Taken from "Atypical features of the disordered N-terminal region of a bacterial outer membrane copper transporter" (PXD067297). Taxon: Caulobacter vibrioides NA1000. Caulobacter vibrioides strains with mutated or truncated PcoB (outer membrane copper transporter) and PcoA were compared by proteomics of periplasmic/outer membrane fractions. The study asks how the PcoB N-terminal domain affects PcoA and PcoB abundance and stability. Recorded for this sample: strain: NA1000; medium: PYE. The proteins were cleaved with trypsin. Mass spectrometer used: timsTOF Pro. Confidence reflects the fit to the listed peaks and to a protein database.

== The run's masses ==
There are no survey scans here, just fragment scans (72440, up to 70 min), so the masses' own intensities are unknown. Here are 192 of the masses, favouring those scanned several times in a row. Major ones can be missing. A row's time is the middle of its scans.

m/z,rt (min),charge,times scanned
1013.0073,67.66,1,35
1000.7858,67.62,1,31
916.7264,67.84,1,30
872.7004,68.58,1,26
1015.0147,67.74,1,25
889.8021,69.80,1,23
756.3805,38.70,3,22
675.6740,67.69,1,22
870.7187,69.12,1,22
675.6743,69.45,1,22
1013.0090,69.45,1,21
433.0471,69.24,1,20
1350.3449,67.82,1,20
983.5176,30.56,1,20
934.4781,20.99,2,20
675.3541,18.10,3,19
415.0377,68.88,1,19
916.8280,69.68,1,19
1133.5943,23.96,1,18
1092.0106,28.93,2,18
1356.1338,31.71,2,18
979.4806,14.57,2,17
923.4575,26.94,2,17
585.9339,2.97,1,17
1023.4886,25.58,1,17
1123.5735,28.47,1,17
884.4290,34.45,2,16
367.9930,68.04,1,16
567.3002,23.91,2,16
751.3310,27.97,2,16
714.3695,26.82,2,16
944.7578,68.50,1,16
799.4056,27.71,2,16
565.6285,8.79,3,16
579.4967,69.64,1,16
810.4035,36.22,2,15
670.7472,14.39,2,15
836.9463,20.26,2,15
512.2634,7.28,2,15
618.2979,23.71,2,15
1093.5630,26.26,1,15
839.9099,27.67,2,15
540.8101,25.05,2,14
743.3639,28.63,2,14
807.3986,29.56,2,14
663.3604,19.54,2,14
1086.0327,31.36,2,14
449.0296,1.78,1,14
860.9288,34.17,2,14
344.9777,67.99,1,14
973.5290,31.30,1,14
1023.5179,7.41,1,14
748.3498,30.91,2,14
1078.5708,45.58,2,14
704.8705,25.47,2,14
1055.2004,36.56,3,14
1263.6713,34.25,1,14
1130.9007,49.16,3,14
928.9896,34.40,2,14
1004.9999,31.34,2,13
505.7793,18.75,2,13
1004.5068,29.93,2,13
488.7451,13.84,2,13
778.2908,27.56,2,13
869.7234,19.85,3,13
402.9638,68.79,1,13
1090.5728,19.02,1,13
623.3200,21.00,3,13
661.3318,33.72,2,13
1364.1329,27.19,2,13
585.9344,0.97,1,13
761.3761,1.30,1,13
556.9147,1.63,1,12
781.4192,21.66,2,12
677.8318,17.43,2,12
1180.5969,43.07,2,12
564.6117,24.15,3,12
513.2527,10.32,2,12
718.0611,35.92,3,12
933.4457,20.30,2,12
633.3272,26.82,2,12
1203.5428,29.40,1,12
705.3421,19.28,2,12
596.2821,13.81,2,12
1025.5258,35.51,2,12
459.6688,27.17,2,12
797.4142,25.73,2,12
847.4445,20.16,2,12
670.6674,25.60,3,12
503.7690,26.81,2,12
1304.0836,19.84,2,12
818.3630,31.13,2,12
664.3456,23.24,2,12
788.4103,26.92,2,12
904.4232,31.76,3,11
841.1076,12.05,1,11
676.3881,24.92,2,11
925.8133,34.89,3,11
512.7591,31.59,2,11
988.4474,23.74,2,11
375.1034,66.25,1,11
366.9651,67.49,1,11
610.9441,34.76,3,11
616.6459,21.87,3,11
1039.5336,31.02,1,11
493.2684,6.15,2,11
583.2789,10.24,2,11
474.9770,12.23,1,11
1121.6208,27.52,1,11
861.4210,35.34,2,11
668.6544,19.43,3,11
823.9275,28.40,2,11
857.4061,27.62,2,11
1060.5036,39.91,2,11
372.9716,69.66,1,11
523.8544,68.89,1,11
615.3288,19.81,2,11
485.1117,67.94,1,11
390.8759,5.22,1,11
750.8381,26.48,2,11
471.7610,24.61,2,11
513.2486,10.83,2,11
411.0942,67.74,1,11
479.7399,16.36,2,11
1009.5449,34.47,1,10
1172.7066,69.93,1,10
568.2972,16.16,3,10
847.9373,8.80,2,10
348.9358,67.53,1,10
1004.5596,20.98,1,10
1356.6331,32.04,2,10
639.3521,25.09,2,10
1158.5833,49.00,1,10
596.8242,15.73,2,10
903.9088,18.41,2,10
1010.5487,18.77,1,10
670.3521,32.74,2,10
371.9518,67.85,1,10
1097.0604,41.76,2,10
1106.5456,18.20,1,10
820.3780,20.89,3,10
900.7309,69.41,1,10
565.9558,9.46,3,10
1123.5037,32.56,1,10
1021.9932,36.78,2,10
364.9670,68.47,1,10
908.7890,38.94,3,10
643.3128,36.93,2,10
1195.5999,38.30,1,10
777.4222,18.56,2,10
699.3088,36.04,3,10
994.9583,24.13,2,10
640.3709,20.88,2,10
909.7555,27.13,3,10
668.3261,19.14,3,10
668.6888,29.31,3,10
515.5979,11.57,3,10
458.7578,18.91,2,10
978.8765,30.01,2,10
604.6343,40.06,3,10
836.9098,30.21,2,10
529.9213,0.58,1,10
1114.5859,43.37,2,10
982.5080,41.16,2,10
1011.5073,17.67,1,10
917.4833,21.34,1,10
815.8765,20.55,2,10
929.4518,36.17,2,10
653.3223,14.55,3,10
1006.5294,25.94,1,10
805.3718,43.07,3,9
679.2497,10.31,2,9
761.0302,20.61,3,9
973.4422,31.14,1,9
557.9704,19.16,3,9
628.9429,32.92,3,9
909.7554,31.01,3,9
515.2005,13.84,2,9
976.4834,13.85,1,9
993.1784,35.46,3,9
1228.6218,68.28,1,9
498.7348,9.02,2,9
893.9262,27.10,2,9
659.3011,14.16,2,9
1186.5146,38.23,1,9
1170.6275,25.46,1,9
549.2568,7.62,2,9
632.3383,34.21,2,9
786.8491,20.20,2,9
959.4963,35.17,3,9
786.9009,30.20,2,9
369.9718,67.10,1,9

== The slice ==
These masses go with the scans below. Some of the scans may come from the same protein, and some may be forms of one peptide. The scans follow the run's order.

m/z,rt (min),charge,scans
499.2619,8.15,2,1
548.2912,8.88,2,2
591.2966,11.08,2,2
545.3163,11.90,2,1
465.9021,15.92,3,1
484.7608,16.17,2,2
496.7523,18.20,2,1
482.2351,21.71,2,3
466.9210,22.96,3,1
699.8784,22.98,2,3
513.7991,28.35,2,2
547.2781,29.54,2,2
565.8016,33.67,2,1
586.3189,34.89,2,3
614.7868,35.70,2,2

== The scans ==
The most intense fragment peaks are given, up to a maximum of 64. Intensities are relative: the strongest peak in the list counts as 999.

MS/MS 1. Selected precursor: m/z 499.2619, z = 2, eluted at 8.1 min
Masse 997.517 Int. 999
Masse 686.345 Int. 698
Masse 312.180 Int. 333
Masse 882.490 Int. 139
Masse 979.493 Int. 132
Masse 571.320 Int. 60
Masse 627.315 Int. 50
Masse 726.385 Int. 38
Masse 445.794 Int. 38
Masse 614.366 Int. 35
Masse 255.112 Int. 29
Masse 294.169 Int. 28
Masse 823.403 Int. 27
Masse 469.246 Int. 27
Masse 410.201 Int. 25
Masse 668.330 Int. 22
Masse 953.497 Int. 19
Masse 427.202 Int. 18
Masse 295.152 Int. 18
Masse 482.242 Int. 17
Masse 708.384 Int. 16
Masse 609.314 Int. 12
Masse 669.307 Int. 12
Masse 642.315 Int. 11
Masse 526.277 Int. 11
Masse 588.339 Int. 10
Possible peptides:
- DRVTVDHR	confident, 99%
Annotated peaks: 312.180 y2 +HR, 427.202 y3 +D, 526.277 y4 +V, 627.315 y5 +T, 726.385 y6 +V, 882.490 y7 +R, 571.320 b5, 686.345 b6 +D, 823.403 b7 +H, 294.169 y2-H2O, 295.152 y2-NH3, 609.314 y5-H2O, 708.384 y6-H2O, 255.112 b2-NH3, 668.330 b6-H2O, 669.307 b6-NH3, 997.517 prec

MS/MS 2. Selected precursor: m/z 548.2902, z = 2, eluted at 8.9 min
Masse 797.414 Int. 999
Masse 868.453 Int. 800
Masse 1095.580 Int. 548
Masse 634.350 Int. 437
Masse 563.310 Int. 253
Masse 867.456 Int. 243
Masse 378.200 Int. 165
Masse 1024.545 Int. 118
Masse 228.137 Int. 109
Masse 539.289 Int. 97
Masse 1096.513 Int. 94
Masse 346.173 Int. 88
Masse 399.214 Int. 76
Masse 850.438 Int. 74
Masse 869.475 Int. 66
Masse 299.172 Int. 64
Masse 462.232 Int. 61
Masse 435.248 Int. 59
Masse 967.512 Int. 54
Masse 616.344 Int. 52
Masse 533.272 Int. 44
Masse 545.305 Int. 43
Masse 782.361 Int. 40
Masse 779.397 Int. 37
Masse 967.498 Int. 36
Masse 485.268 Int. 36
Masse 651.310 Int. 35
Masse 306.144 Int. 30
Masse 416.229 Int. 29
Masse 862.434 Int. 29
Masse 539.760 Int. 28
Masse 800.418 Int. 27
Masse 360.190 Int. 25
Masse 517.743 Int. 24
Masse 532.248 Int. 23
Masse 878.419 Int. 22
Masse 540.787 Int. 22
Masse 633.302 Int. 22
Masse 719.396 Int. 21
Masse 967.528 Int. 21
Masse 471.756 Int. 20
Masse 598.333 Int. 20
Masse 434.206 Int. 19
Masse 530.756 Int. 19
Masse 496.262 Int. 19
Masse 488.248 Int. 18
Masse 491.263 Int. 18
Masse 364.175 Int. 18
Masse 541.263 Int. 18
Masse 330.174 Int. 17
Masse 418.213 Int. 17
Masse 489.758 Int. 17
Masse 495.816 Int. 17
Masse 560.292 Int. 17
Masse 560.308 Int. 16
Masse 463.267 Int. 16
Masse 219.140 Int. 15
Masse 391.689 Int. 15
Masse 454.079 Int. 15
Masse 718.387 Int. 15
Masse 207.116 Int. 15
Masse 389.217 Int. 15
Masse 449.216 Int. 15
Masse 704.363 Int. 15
Possible peptides:
- AGVAYAK(+57.02)GSSK	likely, 75%
- none of these	unlikely, 25%
Annotated peaks: 378.200 y4, 563.310 y5 +K(+57.02), 634.350 y6 +A, 797.414 y7 +Y, 399.214 y7++, 868.453 y8 +A, 967.528 y9 +V, 1024.545 y10 +G, 228.137 b3 +AGV, 299.172 b4 +A, 462.232 b5 +Y, 533.272 b6 +A, 718.387 b7 +K(+57.02), 862.434 b9 +GS, 360.190 y4-H2O, 545.305 y5-H2O, 616.344 y6-H2O, 779.397 y7-H2O, 850.438 y8-H2O, 539.289 prec-H2O++, 1095.580 prec, 306.144 internal-AYA, 491.263 internal-AYAK(+57.02)

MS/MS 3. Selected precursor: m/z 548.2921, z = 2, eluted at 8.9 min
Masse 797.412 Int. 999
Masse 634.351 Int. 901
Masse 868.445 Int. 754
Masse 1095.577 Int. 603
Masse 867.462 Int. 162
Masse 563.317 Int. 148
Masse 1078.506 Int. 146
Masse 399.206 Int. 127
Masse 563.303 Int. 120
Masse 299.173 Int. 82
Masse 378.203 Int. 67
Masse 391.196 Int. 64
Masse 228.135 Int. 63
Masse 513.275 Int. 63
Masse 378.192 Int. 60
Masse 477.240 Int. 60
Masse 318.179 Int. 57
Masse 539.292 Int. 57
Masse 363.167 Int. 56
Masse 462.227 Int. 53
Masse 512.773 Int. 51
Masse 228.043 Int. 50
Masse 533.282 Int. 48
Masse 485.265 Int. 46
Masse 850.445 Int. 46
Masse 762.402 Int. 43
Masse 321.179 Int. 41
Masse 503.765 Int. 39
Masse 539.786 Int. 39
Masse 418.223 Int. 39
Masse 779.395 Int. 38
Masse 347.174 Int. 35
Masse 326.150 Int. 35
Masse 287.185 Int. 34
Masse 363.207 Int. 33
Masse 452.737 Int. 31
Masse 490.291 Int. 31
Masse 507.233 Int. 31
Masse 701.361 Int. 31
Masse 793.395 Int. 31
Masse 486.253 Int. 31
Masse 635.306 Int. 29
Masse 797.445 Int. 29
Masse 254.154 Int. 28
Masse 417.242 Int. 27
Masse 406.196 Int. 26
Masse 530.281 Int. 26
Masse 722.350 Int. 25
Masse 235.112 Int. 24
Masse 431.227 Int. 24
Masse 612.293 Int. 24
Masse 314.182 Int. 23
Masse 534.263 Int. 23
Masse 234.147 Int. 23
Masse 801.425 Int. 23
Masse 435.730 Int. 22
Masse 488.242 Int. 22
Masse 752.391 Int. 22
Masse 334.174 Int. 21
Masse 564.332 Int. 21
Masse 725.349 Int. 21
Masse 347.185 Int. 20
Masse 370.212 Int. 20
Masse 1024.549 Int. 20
Possible peptides:
- AGVAYAK(+57.02)GSSK	probable, 90%
Annotated peaks: 234.147 y2 +SK, 321.179 y3 +S, 378.203 y4 +G, 563.317 y5 +K(+57.02), 634.351 y6 +A, 797.412 y7 +Y, 399.206 y7++, 868.445 y8 +A, 1024.549 y10 +GV, 512.773 y10++, 228.135 b3 +AGV, 299.173 b4 +A, 462.227 b5 +Y, 533.282 b6 +A, 779.395 y7-H2O, 850.445 y8-H2O, 503.765 y10-H2O++, 701.361 b7-NH3, 539.292 prec-H2O++, 539.786 prec-NH3++, 1095.577 prec, 314.182 internal-AK(+57.02)G, 334.174 internal-VAY, 391.196 internal-GVAY, 513.275 y10++ M+1

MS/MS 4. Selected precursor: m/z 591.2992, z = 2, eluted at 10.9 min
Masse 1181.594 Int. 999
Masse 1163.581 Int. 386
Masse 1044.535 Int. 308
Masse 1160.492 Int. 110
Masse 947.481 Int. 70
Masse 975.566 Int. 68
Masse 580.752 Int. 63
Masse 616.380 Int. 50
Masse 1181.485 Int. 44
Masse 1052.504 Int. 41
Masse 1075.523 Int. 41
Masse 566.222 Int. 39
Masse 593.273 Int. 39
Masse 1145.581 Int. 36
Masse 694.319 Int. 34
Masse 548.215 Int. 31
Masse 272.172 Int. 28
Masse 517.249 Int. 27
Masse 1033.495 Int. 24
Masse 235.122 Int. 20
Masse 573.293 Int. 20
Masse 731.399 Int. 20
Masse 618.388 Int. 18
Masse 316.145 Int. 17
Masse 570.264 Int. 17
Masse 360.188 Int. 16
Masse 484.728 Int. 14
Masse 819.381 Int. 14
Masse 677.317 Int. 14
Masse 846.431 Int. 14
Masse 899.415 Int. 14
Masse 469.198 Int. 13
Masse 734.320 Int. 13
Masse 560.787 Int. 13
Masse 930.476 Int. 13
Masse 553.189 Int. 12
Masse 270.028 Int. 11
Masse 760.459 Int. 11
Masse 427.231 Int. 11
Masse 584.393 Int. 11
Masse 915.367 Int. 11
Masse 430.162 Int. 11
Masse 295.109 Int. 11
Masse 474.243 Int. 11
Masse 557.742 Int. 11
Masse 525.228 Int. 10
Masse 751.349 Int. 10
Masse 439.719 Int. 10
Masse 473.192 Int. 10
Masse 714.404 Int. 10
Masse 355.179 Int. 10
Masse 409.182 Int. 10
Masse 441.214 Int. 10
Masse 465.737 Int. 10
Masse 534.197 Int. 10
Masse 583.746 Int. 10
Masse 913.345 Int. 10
Possible peptides:
- HPTDDKPPFK	confident, 99%
Annotated peaks: 616.380 y5, 731.399 y6 +D, 846.431 y7 +D, 947.481 y8 +T, 474.243 y8++, 1044.535 y9 +P, 235.122 b2 +HP, 566.222 b5 +TDD, 694.319 b6 +K, 465.737 y8-NH3++, 548.215 b5-H2O, 1181.594 prec

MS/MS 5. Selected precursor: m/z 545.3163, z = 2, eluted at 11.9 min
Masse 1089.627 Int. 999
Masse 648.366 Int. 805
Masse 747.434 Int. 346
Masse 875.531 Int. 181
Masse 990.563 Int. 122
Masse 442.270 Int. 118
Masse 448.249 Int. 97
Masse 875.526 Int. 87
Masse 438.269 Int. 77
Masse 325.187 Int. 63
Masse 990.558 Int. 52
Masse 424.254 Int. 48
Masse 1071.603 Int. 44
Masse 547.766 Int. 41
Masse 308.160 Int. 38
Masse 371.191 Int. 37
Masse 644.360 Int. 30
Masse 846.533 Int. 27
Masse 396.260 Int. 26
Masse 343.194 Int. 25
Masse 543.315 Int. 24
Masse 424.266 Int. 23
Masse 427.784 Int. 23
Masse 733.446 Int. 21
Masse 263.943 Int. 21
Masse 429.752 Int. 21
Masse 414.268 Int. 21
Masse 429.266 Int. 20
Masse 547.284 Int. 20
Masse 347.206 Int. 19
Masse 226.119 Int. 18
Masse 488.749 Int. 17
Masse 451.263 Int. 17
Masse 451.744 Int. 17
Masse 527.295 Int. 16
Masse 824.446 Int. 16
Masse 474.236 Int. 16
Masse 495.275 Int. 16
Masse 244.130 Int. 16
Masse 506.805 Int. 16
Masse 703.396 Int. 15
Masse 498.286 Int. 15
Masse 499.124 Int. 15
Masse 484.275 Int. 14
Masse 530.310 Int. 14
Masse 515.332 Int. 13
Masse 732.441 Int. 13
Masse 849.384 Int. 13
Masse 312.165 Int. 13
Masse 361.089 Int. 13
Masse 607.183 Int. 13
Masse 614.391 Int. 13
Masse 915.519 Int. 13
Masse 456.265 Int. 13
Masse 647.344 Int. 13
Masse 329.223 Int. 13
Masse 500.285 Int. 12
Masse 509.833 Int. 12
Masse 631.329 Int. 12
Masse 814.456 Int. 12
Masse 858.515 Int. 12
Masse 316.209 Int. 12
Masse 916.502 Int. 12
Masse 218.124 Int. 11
Possible peptides:
- VDKVTVTATR	confident, 99%
Annotated peaks: 347.206 y3 +ATR, 448.249 y4 +T, 648.366 y6 +TV, 747.434 y7 +V, 875.531 y8 +K, 438.269 y8++, 990.558 y9 +D, 343.194 b3 +VDK, 442.270 b4 +V, 543.315 b5 +T, 814.456 b8 +VTA, 915.519 b9 +T, 631.329 y6-NH3, 858.515 y8-NH3, 429.266 y8-H2O++, 429.752 y8-NH3++, 325.187 b3-H2O, 424.254 b4-H2O, 414.268 a4, 1089.627 prec, 244.130 internal-DK

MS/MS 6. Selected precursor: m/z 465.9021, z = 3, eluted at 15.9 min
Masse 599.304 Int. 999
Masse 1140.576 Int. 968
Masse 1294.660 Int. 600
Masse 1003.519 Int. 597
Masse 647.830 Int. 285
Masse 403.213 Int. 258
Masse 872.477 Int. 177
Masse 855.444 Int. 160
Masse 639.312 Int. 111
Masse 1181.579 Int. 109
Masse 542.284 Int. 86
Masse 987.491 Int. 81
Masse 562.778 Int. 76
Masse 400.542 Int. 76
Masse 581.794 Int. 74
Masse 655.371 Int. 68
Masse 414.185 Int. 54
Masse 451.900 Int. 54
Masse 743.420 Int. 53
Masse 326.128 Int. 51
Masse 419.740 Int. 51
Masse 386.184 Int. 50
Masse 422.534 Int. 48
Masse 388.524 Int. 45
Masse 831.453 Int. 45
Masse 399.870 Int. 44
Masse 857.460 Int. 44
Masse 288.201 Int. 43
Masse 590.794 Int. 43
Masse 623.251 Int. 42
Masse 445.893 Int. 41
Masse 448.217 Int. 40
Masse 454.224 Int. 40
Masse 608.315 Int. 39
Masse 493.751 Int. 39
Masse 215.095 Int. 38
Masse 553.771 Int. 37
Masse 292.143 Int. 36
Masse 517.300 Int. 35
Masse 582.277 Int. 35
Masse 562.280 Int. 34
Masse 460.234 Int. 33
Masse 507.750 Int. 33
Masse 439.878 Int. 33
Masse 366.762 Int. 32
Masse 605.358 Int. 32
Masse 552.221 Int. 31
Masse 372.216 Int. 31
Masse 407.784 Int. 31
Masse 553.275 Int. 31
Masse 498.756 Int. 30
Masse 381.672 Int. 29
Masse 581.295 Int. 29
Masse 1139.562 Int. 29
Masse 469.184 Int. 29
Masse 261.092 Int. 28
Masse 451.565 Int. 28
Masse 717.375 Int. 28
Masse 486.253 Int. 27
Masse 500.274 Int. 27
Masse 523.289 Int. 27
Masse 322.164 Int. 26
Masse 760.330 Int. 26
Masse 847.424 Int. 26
Possible peptides:
- TPGHMEAIRPMR	confident, 99%
Annotated peaks: 403.213 y3 +PMR, 872.477 y7, 1003.519 y8 +M, 1140.576 y9 +H, 599.304 y10++ +G, 399.870 y10+++, 1294.660 y11 +P, 647.830 y11++, 386.184 y3-NH3, 542.284 y4-NH3, 655.371 y5-NH3, 855.444 y7-NH3, 493.751 y8-NH3++, 562.280 y9-NH3++, 590.794 y10-NH3++, 639.312 y11-NH3++, 460.234 prec-NH3+++, 261.092 internal-ME, 292.143 internal-PGH, 326.128 internal-GHM, 469.184 internal-HMEA, 552.221 internal-PGHME

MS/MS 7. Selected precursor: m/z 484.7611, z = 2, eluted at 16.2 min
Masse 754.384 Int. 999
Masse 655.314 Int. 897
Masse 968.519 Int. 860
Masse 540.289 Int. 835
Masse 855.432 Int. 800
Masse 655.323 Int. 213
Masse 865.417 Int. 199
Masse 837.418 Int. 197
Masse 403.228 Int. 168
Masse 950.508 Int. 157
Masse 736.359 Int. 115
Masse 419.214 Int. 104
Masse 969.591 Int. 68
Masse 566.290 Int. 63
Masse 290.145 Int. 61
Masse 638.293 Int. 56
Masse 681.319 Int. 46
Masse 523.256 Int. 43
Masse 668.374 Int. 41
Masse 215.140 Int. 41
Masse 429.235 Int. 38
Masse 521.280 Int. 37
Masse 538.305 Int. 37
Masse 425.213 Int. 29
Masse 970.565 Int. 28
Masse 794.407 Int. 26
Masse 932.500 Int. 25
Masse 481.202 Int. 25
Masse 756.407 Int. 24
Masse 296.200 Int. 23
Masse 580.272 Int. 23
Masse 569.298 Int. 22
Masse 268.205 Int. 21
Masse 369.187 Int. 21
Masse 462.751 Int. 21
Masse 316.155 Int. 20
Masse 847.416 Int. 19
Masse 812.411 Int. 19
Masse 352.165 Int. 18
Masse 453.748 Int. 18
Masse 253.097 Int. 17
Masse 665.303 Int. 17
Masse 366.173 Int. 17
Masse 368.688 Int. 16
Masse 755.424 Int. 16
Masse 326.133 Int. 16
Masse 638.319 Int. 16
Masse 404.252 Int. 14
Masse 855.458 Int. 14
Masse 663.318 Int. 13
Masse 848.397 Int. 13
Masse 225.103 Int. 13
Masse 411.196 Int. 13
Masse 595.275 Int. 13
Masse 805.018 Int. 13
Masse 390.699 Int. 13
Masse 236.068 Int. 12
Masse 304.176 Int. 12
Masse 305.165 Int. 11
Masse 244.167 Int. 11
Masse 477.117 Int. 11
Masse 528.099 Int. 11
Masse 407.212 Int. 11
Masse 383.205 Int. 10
Possible peptides:
- LTVDHLDR	confident, 99%
Annotated peaks: 290.145 y2 +DR, 403.228 y3 +L, 540.289 y4 +H, 655.314 y5 +D, 754.384 y6 +V, 855.432 y7 +T, 215.140 b2 +LT, 429.235 b4 +VD, 566.290 b5 +H, 794.407 b7 +LD, 523.256 y4-NH3, 638.293 y5-NH3, 368.688 y6-H2O++, 369.187 y6-NH3++, 837.418 y7-H2O, 419.214 y7-H2O++, 296.200 b3-H2O, 968.519 prec, 352.165 internal-VDH, 481.202 internal-DHLD

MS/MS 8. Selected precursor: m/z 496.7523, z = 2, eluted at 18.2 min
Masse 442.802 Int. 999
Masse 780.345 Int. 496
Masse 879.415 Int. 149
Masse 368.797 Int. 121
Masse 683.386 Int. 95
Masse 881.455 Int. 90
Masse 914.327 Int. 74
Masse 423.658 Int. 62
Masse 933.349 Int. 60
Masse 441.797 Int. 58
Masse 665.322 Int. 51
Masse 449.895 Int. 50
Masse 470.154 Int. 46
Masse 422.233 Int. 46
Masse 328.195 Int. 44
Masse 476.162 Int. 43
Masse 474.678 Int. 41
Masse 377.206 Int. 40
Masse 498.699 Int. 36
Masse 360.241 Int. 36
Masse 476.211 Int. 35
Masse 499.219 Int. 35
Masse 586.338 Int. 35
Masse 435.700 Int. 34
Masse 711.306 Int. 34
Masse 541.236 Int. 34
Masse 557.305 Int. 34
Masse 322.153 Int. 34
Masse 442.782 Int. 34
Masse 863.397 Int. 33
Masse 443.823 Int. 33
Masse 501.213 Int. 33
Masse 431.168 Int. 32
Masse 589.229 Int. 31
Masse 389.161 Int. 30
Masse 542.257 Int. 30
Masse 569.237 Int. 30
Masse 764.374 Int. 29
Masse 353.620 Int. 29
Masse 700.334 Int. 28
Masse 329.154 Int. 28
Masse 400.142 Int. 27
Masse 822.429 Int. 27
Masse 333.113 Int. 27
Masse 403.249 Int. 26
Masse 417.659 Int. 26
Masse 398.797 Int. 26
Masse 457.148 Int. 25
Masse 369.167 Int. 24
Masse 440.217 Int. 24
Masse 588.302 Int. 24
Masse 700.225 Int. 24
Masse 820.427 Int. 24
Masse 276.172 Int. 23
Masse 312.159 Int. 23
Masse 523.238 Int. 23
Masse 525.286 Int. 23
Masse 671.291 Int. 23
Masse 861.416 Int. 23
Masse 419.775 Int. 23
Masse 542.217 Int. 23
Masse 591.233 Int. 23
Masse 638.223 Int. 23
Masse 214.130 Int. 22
Possible peptides:
- LVDENQFK	probable, 95%
Annotated peaks: 422.233 y3 +QFK, 665.322 y5 +EN, 780.345 y6 +D, 879.415 y7 +V, 440.217 y7++, 861.416 y7-H2O

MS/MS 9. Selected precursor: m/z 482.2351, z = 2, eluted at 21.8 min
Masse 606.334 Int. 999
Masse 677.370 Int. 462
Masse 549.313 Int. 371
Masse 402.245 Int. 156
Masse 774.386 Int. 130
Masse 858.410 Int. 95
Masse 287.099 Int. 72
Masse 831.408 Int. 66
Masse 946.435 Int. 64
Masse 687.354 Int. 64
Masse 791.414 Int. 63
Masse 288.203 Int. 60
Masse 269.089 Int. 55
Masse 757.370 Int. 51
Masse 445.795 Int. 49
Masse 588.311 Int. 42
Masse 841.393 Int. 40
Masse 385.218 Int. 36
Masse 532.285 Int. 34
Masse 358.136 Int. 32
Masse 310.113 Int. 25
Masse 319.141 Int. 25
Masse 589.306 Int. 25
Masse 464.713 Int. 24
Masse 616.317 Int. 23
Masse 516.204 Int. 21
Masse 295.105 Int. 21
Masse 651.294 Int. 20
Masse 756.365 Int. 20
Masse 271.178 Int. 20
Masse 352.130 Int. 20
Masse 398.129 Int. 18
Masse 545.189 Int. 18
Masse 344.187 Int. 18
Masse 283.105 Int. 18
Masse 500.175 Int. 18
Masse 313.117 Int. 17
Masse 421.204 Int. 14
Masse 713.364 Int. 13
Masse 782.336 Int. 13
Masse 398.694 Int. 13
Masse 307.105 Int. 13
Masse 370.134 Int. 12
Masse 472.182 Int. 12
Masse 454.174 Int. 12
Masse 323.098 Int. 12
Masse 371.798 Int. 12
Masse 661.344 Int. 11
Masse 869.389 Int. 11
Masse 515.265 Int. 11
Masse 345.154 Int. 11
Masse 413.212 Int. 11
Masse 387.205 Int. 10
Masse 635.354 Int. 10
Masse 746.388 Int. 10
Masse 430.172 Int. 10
Possible peptides:
- DGNAGFNIR	confident, 99%
Annotated peaks: 288.203 y2 +IR, 402.245 y3 +N, 549.313 y4 +F, 606.334 y5 +G, 677.370 y6 +A, 791.414 y7 +N, 287.099 b3 +DGN, 358.136 b4 +A, 271.178 y2-NH3, 385.218 y3-NH3, 532.285 y4-NH3, 589.306 y5-NH3, 774.386 y7-NH3, 831.408 y8-NH3, 269.089 b3-H2O, 398.129 b5-NH3, 319.141 internal-GFN

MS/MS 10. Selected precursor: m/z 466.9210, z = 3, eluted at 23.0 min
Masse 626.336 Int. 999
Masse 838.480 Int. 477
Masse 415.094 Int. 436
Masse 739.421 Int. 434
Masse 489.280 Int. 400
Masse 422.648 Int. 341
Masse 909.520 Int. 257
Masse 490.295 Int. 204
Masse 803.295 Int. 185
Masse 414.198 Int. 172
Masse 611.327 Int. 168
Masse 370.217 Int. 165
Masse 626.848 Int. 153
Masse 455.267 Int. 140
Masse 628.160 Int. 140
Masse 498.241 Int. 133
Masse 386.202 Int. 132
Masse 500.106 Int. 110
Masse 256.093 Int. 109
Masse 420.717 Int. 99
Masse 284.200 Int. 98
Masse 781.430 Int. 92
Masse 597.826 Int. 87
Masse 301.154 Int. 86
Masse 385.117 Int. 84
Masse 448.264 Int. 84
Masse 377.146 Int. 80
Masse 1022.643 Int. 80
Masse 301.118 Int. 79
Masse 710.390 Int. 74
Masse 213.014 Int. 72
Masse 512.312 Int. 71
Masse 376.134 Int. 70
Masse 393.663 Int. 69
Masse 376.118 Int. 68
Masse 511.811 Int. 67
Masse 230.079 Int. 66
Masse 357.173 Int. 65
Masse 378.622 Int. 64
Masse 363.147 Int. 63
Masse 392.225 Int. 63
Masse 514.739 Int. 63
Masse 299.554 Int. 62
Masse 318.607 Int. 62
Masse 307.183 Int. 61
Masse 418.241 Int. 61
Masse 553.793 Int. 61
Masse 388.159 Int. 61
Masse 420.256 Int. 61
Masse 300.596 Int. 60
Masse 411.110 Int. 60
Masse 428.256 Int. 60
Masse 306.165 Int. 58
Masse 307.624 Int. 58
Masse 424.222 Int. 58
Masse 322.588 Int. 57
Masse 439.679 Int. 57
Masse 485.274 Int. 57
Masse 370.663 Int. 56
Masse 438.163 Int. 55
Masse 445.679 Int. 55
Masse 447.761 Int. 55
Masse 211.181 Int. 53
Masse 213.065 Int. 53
Possible peptides:
- FGGDLAVIHADRK	confident, 99%
Annotated peaks: 418.241 y3 +DRK, 489.280 y4 +A, 626.336 y5 +H, 739.421 y6 +I, 370.217 y6++, 838.480 y7 +V, 909.520 y8 +A, 455.267 y8++, 511.811 y9++ +L, 597.826 y11++ +GD, 377.146 b4, 230.079 internal-GGD, 284.200 internal-LAV, 512.312 y9++ M+1

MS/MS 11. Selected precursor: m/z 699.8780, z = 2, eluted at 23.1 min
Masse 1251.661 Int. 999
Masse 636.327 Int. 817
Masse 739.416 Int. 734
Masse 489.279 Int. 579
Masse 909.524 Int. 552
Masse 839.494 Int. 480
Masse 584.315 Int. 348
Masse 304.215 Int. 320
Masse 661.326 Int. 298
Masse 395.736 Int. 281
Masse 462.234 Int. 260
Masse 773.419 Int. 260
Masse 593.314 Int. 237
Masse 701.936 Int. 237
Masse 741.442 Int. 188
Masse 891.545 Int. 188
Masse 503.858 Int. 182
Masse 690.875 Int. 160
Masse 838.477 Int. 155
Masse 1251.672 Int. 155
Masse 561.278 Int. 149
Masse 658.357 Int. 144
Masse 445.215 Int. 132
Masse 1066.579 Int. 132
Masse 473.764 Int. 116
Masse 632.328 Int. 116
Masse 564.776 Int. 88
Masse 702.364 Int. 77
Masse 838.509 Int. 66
The same neutral mass as scan 10, at another charge and at about the same time. Shared peaks include that scan's y4, y6, y7 and y8.
Possible peptides:
- FGGDLAVIHADRK	confident, 99%
Annotated peaks: 489.279 y4, 739.416 y6 +IH, 838.477 y7 +V, 909.524 y8 +A, 1251.672 y12, 773.419 b8, 690.875 prec-H2O++

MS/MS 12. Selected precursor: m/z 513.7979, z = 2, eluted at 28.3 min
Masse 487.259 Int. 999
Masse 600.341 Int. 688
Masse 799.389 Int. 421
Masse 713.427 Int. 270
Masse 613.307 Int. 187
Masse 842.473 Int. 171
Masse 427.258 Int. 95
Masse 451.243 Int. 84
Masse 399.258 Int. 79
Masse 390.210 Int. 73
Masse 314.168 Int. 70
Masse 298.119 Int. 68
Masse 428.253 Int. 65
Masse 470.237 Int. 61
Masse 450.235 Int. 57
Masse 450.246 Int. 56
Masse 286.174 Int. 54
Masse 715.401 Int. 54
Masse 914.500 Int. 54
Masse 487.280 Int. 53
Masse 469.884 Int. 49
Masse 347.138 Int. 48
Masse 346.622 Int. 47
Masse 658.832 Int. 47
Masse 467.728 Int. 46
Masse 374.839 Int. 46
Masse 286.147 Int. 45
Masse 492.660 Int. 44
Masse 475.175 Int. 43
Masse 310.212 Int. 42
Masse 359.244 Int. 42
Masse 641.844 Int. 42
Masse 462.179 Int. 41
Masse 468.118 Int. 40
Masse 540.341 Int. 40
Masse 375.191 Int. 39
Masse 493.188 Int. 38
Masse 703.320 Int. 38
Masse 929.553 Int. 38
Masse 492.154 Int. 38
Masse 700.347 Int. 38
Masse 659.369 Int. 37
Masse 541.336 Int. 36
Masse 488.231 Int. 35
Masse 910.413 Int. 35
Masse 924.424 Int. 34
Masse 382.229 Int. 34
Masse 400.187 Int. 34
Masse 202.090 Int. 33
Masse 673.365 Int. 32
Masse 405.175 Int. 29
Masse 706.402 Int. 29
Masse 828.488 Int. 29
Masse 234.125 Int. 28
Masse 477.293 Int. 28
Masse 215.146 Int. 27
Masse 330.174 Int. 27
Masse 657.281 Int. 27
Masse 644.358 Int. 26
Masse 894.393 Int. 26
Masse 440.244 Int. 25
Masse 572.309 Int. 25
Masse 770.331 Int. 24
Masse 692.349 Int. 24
Possible peptides:
- LAELIPSGAR	possible, 50%
- IAELIPSGAR	possible, 50%
I/L variants: identical fragment masses.
Annotated peaks, assuming the first: 390.210 y4, 487.259 y5 +P, 600.341 y6 +I, 713.427 y7 +L, 842.473 y8 +E, 314.168 b3 +LAE, 427.258 b4 +L, 540.341 b5 +I, 286.147 y3-NH3, 470.237 y5-NH3, 706.402 b7-H2O, 286.174 a3, 399.258 a4

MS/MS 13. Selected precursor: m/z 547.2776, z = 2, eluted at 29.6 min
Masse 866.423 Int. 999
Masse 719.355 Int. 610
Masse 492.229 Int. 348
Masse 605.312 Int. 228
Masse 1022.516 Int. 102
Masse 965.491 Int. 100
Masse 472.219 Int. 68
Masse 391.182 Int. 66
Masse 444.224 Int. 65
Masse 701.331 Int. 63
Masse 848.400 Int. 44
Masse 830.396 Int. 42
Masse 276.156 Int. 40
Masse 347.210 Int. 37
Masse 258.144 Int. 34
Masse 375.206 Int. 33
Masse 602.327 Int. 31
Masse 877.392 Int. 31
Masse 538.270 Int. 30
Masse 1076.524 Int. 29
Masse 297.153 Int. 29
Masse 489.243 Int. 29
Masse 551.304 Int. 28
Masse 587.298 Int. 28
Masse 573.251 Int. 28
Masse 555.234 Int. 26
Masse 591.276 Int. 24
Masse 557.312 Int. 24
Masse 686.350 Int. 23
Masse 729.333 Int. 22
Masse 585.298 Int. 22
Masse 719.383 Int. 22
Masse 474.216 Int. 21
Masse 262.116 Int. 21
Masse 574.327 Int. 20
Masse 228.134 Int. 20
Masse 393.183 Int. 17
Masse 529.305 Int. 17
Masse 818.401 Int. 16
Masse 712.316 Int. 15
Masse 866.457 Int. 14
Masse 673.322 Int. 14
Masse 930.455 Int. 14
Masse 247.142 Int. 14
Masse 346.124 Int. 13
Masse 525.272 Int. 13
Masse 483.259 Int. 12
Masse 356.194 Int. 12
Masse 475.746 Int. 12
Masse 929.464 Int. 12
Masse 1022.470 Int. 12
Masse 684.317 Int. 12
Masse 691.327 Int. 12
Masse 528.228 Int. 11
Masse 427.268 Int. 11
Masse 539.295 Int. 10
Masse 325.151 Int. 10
Possible peptides:
- AGVFNLTDEK	confident, 99%
Annotated peaks: 276.156 y2 +EK, 391.182 y3 +D, 492.229 y4 +T, 605.312 y5 +L, 719.355 y6 +N, 866.423 y7 +F, 965.491 y8 +V, 1022.516 y9 +G, 228.134 b3 +AGV, 375.206 b4 +F, 489.243 b5 +N, 602.327 b6 +L, 818.401 b8 +TD, 258.144 y2-H2O, 474.216 y4-H2O, 587.298 y5-H2O, 472.219 b5-NH3, 585.298 b6-NH3, 686.350 b7-NH3, 538.270 prec-H2O++, 247.142 internal-VF, 262.116 internal-FN, 346.124 internal-TDE

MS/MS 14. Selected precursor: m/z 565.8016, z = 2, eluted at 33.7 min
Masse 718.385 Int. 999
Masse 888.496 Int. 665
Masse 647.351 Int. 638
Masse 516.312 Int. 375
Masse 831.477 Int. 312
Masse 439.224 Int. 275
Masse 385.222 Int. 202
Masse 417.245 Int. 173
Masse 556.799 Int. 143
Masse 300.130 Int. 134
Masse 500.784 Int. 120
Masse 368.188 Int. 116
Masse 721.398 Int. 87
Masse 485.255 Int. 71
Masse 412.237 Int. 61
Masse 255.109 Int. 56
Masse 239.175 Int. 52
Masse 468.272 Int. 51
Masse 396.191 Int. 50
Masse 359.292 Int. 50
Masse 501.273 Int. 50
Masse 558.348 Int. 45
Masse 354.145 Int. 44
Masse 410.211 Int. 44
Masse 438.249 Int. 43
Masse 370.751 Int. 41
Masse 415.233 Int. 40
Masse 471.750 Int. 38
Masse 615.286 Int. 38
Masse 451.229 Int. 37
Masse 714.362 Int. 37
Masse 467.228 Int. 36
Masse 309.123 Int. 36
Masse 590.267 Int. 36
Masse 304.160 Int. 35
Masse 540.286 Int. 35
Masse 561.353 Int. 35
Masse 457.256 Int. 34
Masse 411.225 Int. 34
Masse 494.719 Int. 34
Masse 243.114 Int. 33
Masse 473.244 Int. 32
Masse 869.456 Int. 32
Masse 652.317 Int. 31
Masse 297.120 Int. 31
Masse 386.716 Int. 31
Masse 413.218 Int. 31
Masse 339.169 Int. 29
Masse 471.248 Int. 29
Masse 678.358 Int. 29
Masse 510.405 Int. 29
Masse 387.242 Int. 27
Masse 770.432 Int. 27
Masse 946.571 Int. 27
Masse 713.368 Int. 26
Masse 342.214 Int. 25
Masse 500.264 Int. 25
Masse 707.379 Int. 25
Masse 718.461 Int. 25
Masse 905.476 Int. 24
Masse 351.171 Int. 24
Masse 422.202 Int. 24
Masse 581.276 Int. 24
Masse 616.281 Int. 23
Possible peptides:
- GGQGLAMVLER	confident, 99%
Annotated peaks: 304.160 y2 +ER, 417.245 y3 +L, 516.312 y4 +V, 647.351 y5 +M, 718.385 y6 +A, 831.477 y7 +L, 888.496 y8 +G, 300.130 b4, 413.218 b5 +L, 615.286 b7 +AM, 714.362 b8 +V, 500.264 y9-NH3++, 396.191 b5-NH3, 467.228 b6-NH3, 556.799 prec-H2O++, 473.244 internal-MVLE

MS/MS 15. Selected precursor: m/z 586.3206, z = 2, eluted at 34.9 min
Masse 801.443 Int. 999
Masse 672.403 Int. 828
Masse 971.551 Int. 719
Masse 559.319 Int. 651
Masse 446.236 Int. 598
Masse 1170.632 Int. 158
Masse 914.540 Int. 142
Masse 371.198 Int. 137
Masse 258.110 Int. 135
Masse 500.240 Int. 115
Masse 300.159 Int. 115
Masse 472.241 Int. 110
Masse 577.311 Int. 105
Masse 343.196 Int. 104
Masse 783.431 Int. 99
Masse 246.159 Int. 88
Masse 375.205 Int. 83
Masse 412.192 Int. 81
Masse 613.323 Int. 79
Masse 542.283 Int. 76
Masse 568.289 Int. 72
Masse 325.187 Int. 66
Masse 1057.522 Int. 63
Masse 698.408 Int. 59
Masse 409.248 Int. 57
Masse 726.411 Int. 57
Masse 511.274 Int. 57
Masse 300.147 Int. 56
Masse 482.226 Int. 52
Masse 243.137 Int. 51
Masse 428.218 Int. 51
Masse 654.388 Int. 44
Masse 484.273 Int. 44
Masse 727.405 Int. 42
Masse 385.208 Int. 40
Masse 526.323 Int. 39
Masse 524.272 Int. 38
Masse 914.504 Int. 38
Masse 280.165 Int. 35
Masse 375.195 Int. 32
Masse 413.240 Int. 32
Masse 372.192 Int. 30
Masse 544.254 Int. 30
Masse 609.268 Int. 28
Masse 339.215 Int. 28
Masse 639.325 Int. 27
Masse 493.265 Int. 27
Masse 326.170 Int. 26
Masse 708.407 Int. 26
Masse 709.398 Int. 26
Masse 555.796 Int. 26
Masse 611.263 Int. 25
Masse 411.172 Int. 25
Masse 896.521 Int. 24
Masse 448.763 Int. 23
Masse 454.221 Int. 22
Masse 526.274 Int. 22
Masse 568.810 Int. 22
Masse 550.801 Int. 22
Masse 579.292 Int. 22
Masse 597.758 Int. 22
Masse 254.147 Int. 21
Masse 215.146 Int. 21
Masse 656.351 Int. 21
Possible peptides: unknown

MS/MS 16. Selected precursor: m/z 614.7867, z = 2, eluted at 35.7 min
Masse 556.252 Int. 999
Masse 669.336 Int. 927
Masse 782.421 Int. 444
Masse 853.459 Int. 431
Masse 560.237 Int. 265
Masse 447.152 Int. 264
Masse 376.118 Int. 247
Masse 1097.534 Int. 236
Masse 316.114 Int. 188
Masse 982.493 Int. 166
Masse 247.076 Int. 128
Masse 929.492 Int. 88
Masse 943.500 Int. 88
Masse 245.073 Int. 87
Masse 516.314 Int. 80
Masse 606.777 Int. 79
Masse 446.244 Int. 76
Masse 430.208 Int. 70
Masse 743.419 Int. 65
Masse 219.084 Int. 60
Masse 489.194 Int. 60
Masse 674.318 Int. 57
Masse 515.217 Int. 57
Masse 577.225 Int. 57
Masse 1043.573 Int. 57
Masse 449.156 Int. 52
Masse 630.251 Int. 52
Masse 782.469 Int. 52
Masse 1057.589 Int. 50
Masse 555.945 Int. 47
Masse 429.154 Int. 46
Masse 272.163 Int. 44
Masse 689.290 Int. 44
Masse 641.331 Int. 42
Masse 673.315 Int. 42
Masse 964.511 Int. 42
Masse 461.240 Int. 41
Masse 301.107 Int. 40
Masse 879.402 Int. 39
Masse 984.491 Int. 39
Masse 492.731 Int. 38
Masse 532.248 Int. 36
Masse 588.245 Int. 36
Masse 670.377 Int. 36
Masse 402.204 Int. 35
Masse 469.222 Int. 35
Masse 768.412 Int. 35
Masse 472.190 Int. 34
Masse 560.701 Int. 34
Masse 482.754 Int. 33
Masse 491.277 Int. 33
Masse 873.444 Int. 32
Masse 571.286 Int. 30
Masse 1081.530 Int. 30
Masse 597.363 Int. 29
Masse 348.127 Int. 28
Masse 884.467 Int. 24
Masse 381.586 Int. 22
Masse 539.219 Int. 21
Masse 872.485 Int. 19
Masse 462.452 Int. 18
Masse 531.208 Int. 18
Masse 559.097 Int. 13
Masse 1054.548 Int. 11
Possible peptides:
- MDEAIISYMR	confident, 99%
Annotated peaks: 469.222 y3 +YMR, 556.252 y4 +S, 669.336 y5 +I, 782.421 y6 +I, 853.459 y7 +A, 982.493 y8 +E, 1097.534 y9 +D, 247.076 b2 +MD, 376.118 b3 +E, 447.152 b4 +A, 560.237 b5 +I, 673.315 b6 +I, 539.219 y4-NH3, 964.511 y8-H2O, 482.754 y8-H2O++, 219.084 a2, 348.127 a3, 316.114 internal-DEA

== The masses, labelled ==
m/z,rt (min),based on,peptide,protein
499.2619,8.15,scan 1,DRVTVDHR,hutA
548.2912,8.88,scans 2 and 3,AGVAYAK(+57.02)GSSK,hutA
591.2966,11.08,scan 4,HPTDDKPPFK,Uncharacterized protein (A0A0H3CG11)
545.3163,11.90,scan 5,VDKVTVTATR,hutA
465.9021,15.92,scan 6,TPGHMEAIRPMR,mreB
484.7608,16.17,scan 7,LTVDHLDR,hutA
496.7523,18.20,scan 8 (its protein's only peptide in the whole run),LVDENQFK,aspS (rests on one peptide)
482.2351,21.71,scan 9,DGNAGFNIR,hutA
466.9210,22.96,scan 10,FGGDLAVIHADRK,hutA
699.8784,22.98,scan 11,FGGDLAVIHADRK,hutA
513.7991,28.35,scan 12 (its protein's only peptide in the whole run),LAELIPSGAR (I or L uncertain),Ribonuclease BN (A0A0H3CAM7) (rests on one peptide)
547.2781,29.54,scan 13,AGVFNLTDEK,hutA
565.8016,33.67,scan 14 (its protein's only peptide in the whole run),GGQGLAMVLER,Membrane permease (A0A0H3CB40) (rests on one peptide)
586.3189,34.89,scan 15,unlabelled,-
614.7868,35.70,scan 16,MDEAIISYMR,mreB

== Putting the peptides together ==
- Scans 1, 3, 5, 7, 9, 10, 11 and 13: 7 peptides of TonB-dependent outer membrane channel HutA (hutA, A0A0H3CA06). These scans cover residues 36-45, 102-110, 272-279, 311-318, 600-610, 639-651 and 689-698 of its 733 residues. Scan 2 may belong here too.
- Scans 6 and 16: 2 peptides of Cell shape-determining protein MreB (mreB, A0A0H3C7V4). These scans cover residues 64-75 and 191-200 of its 347 residues.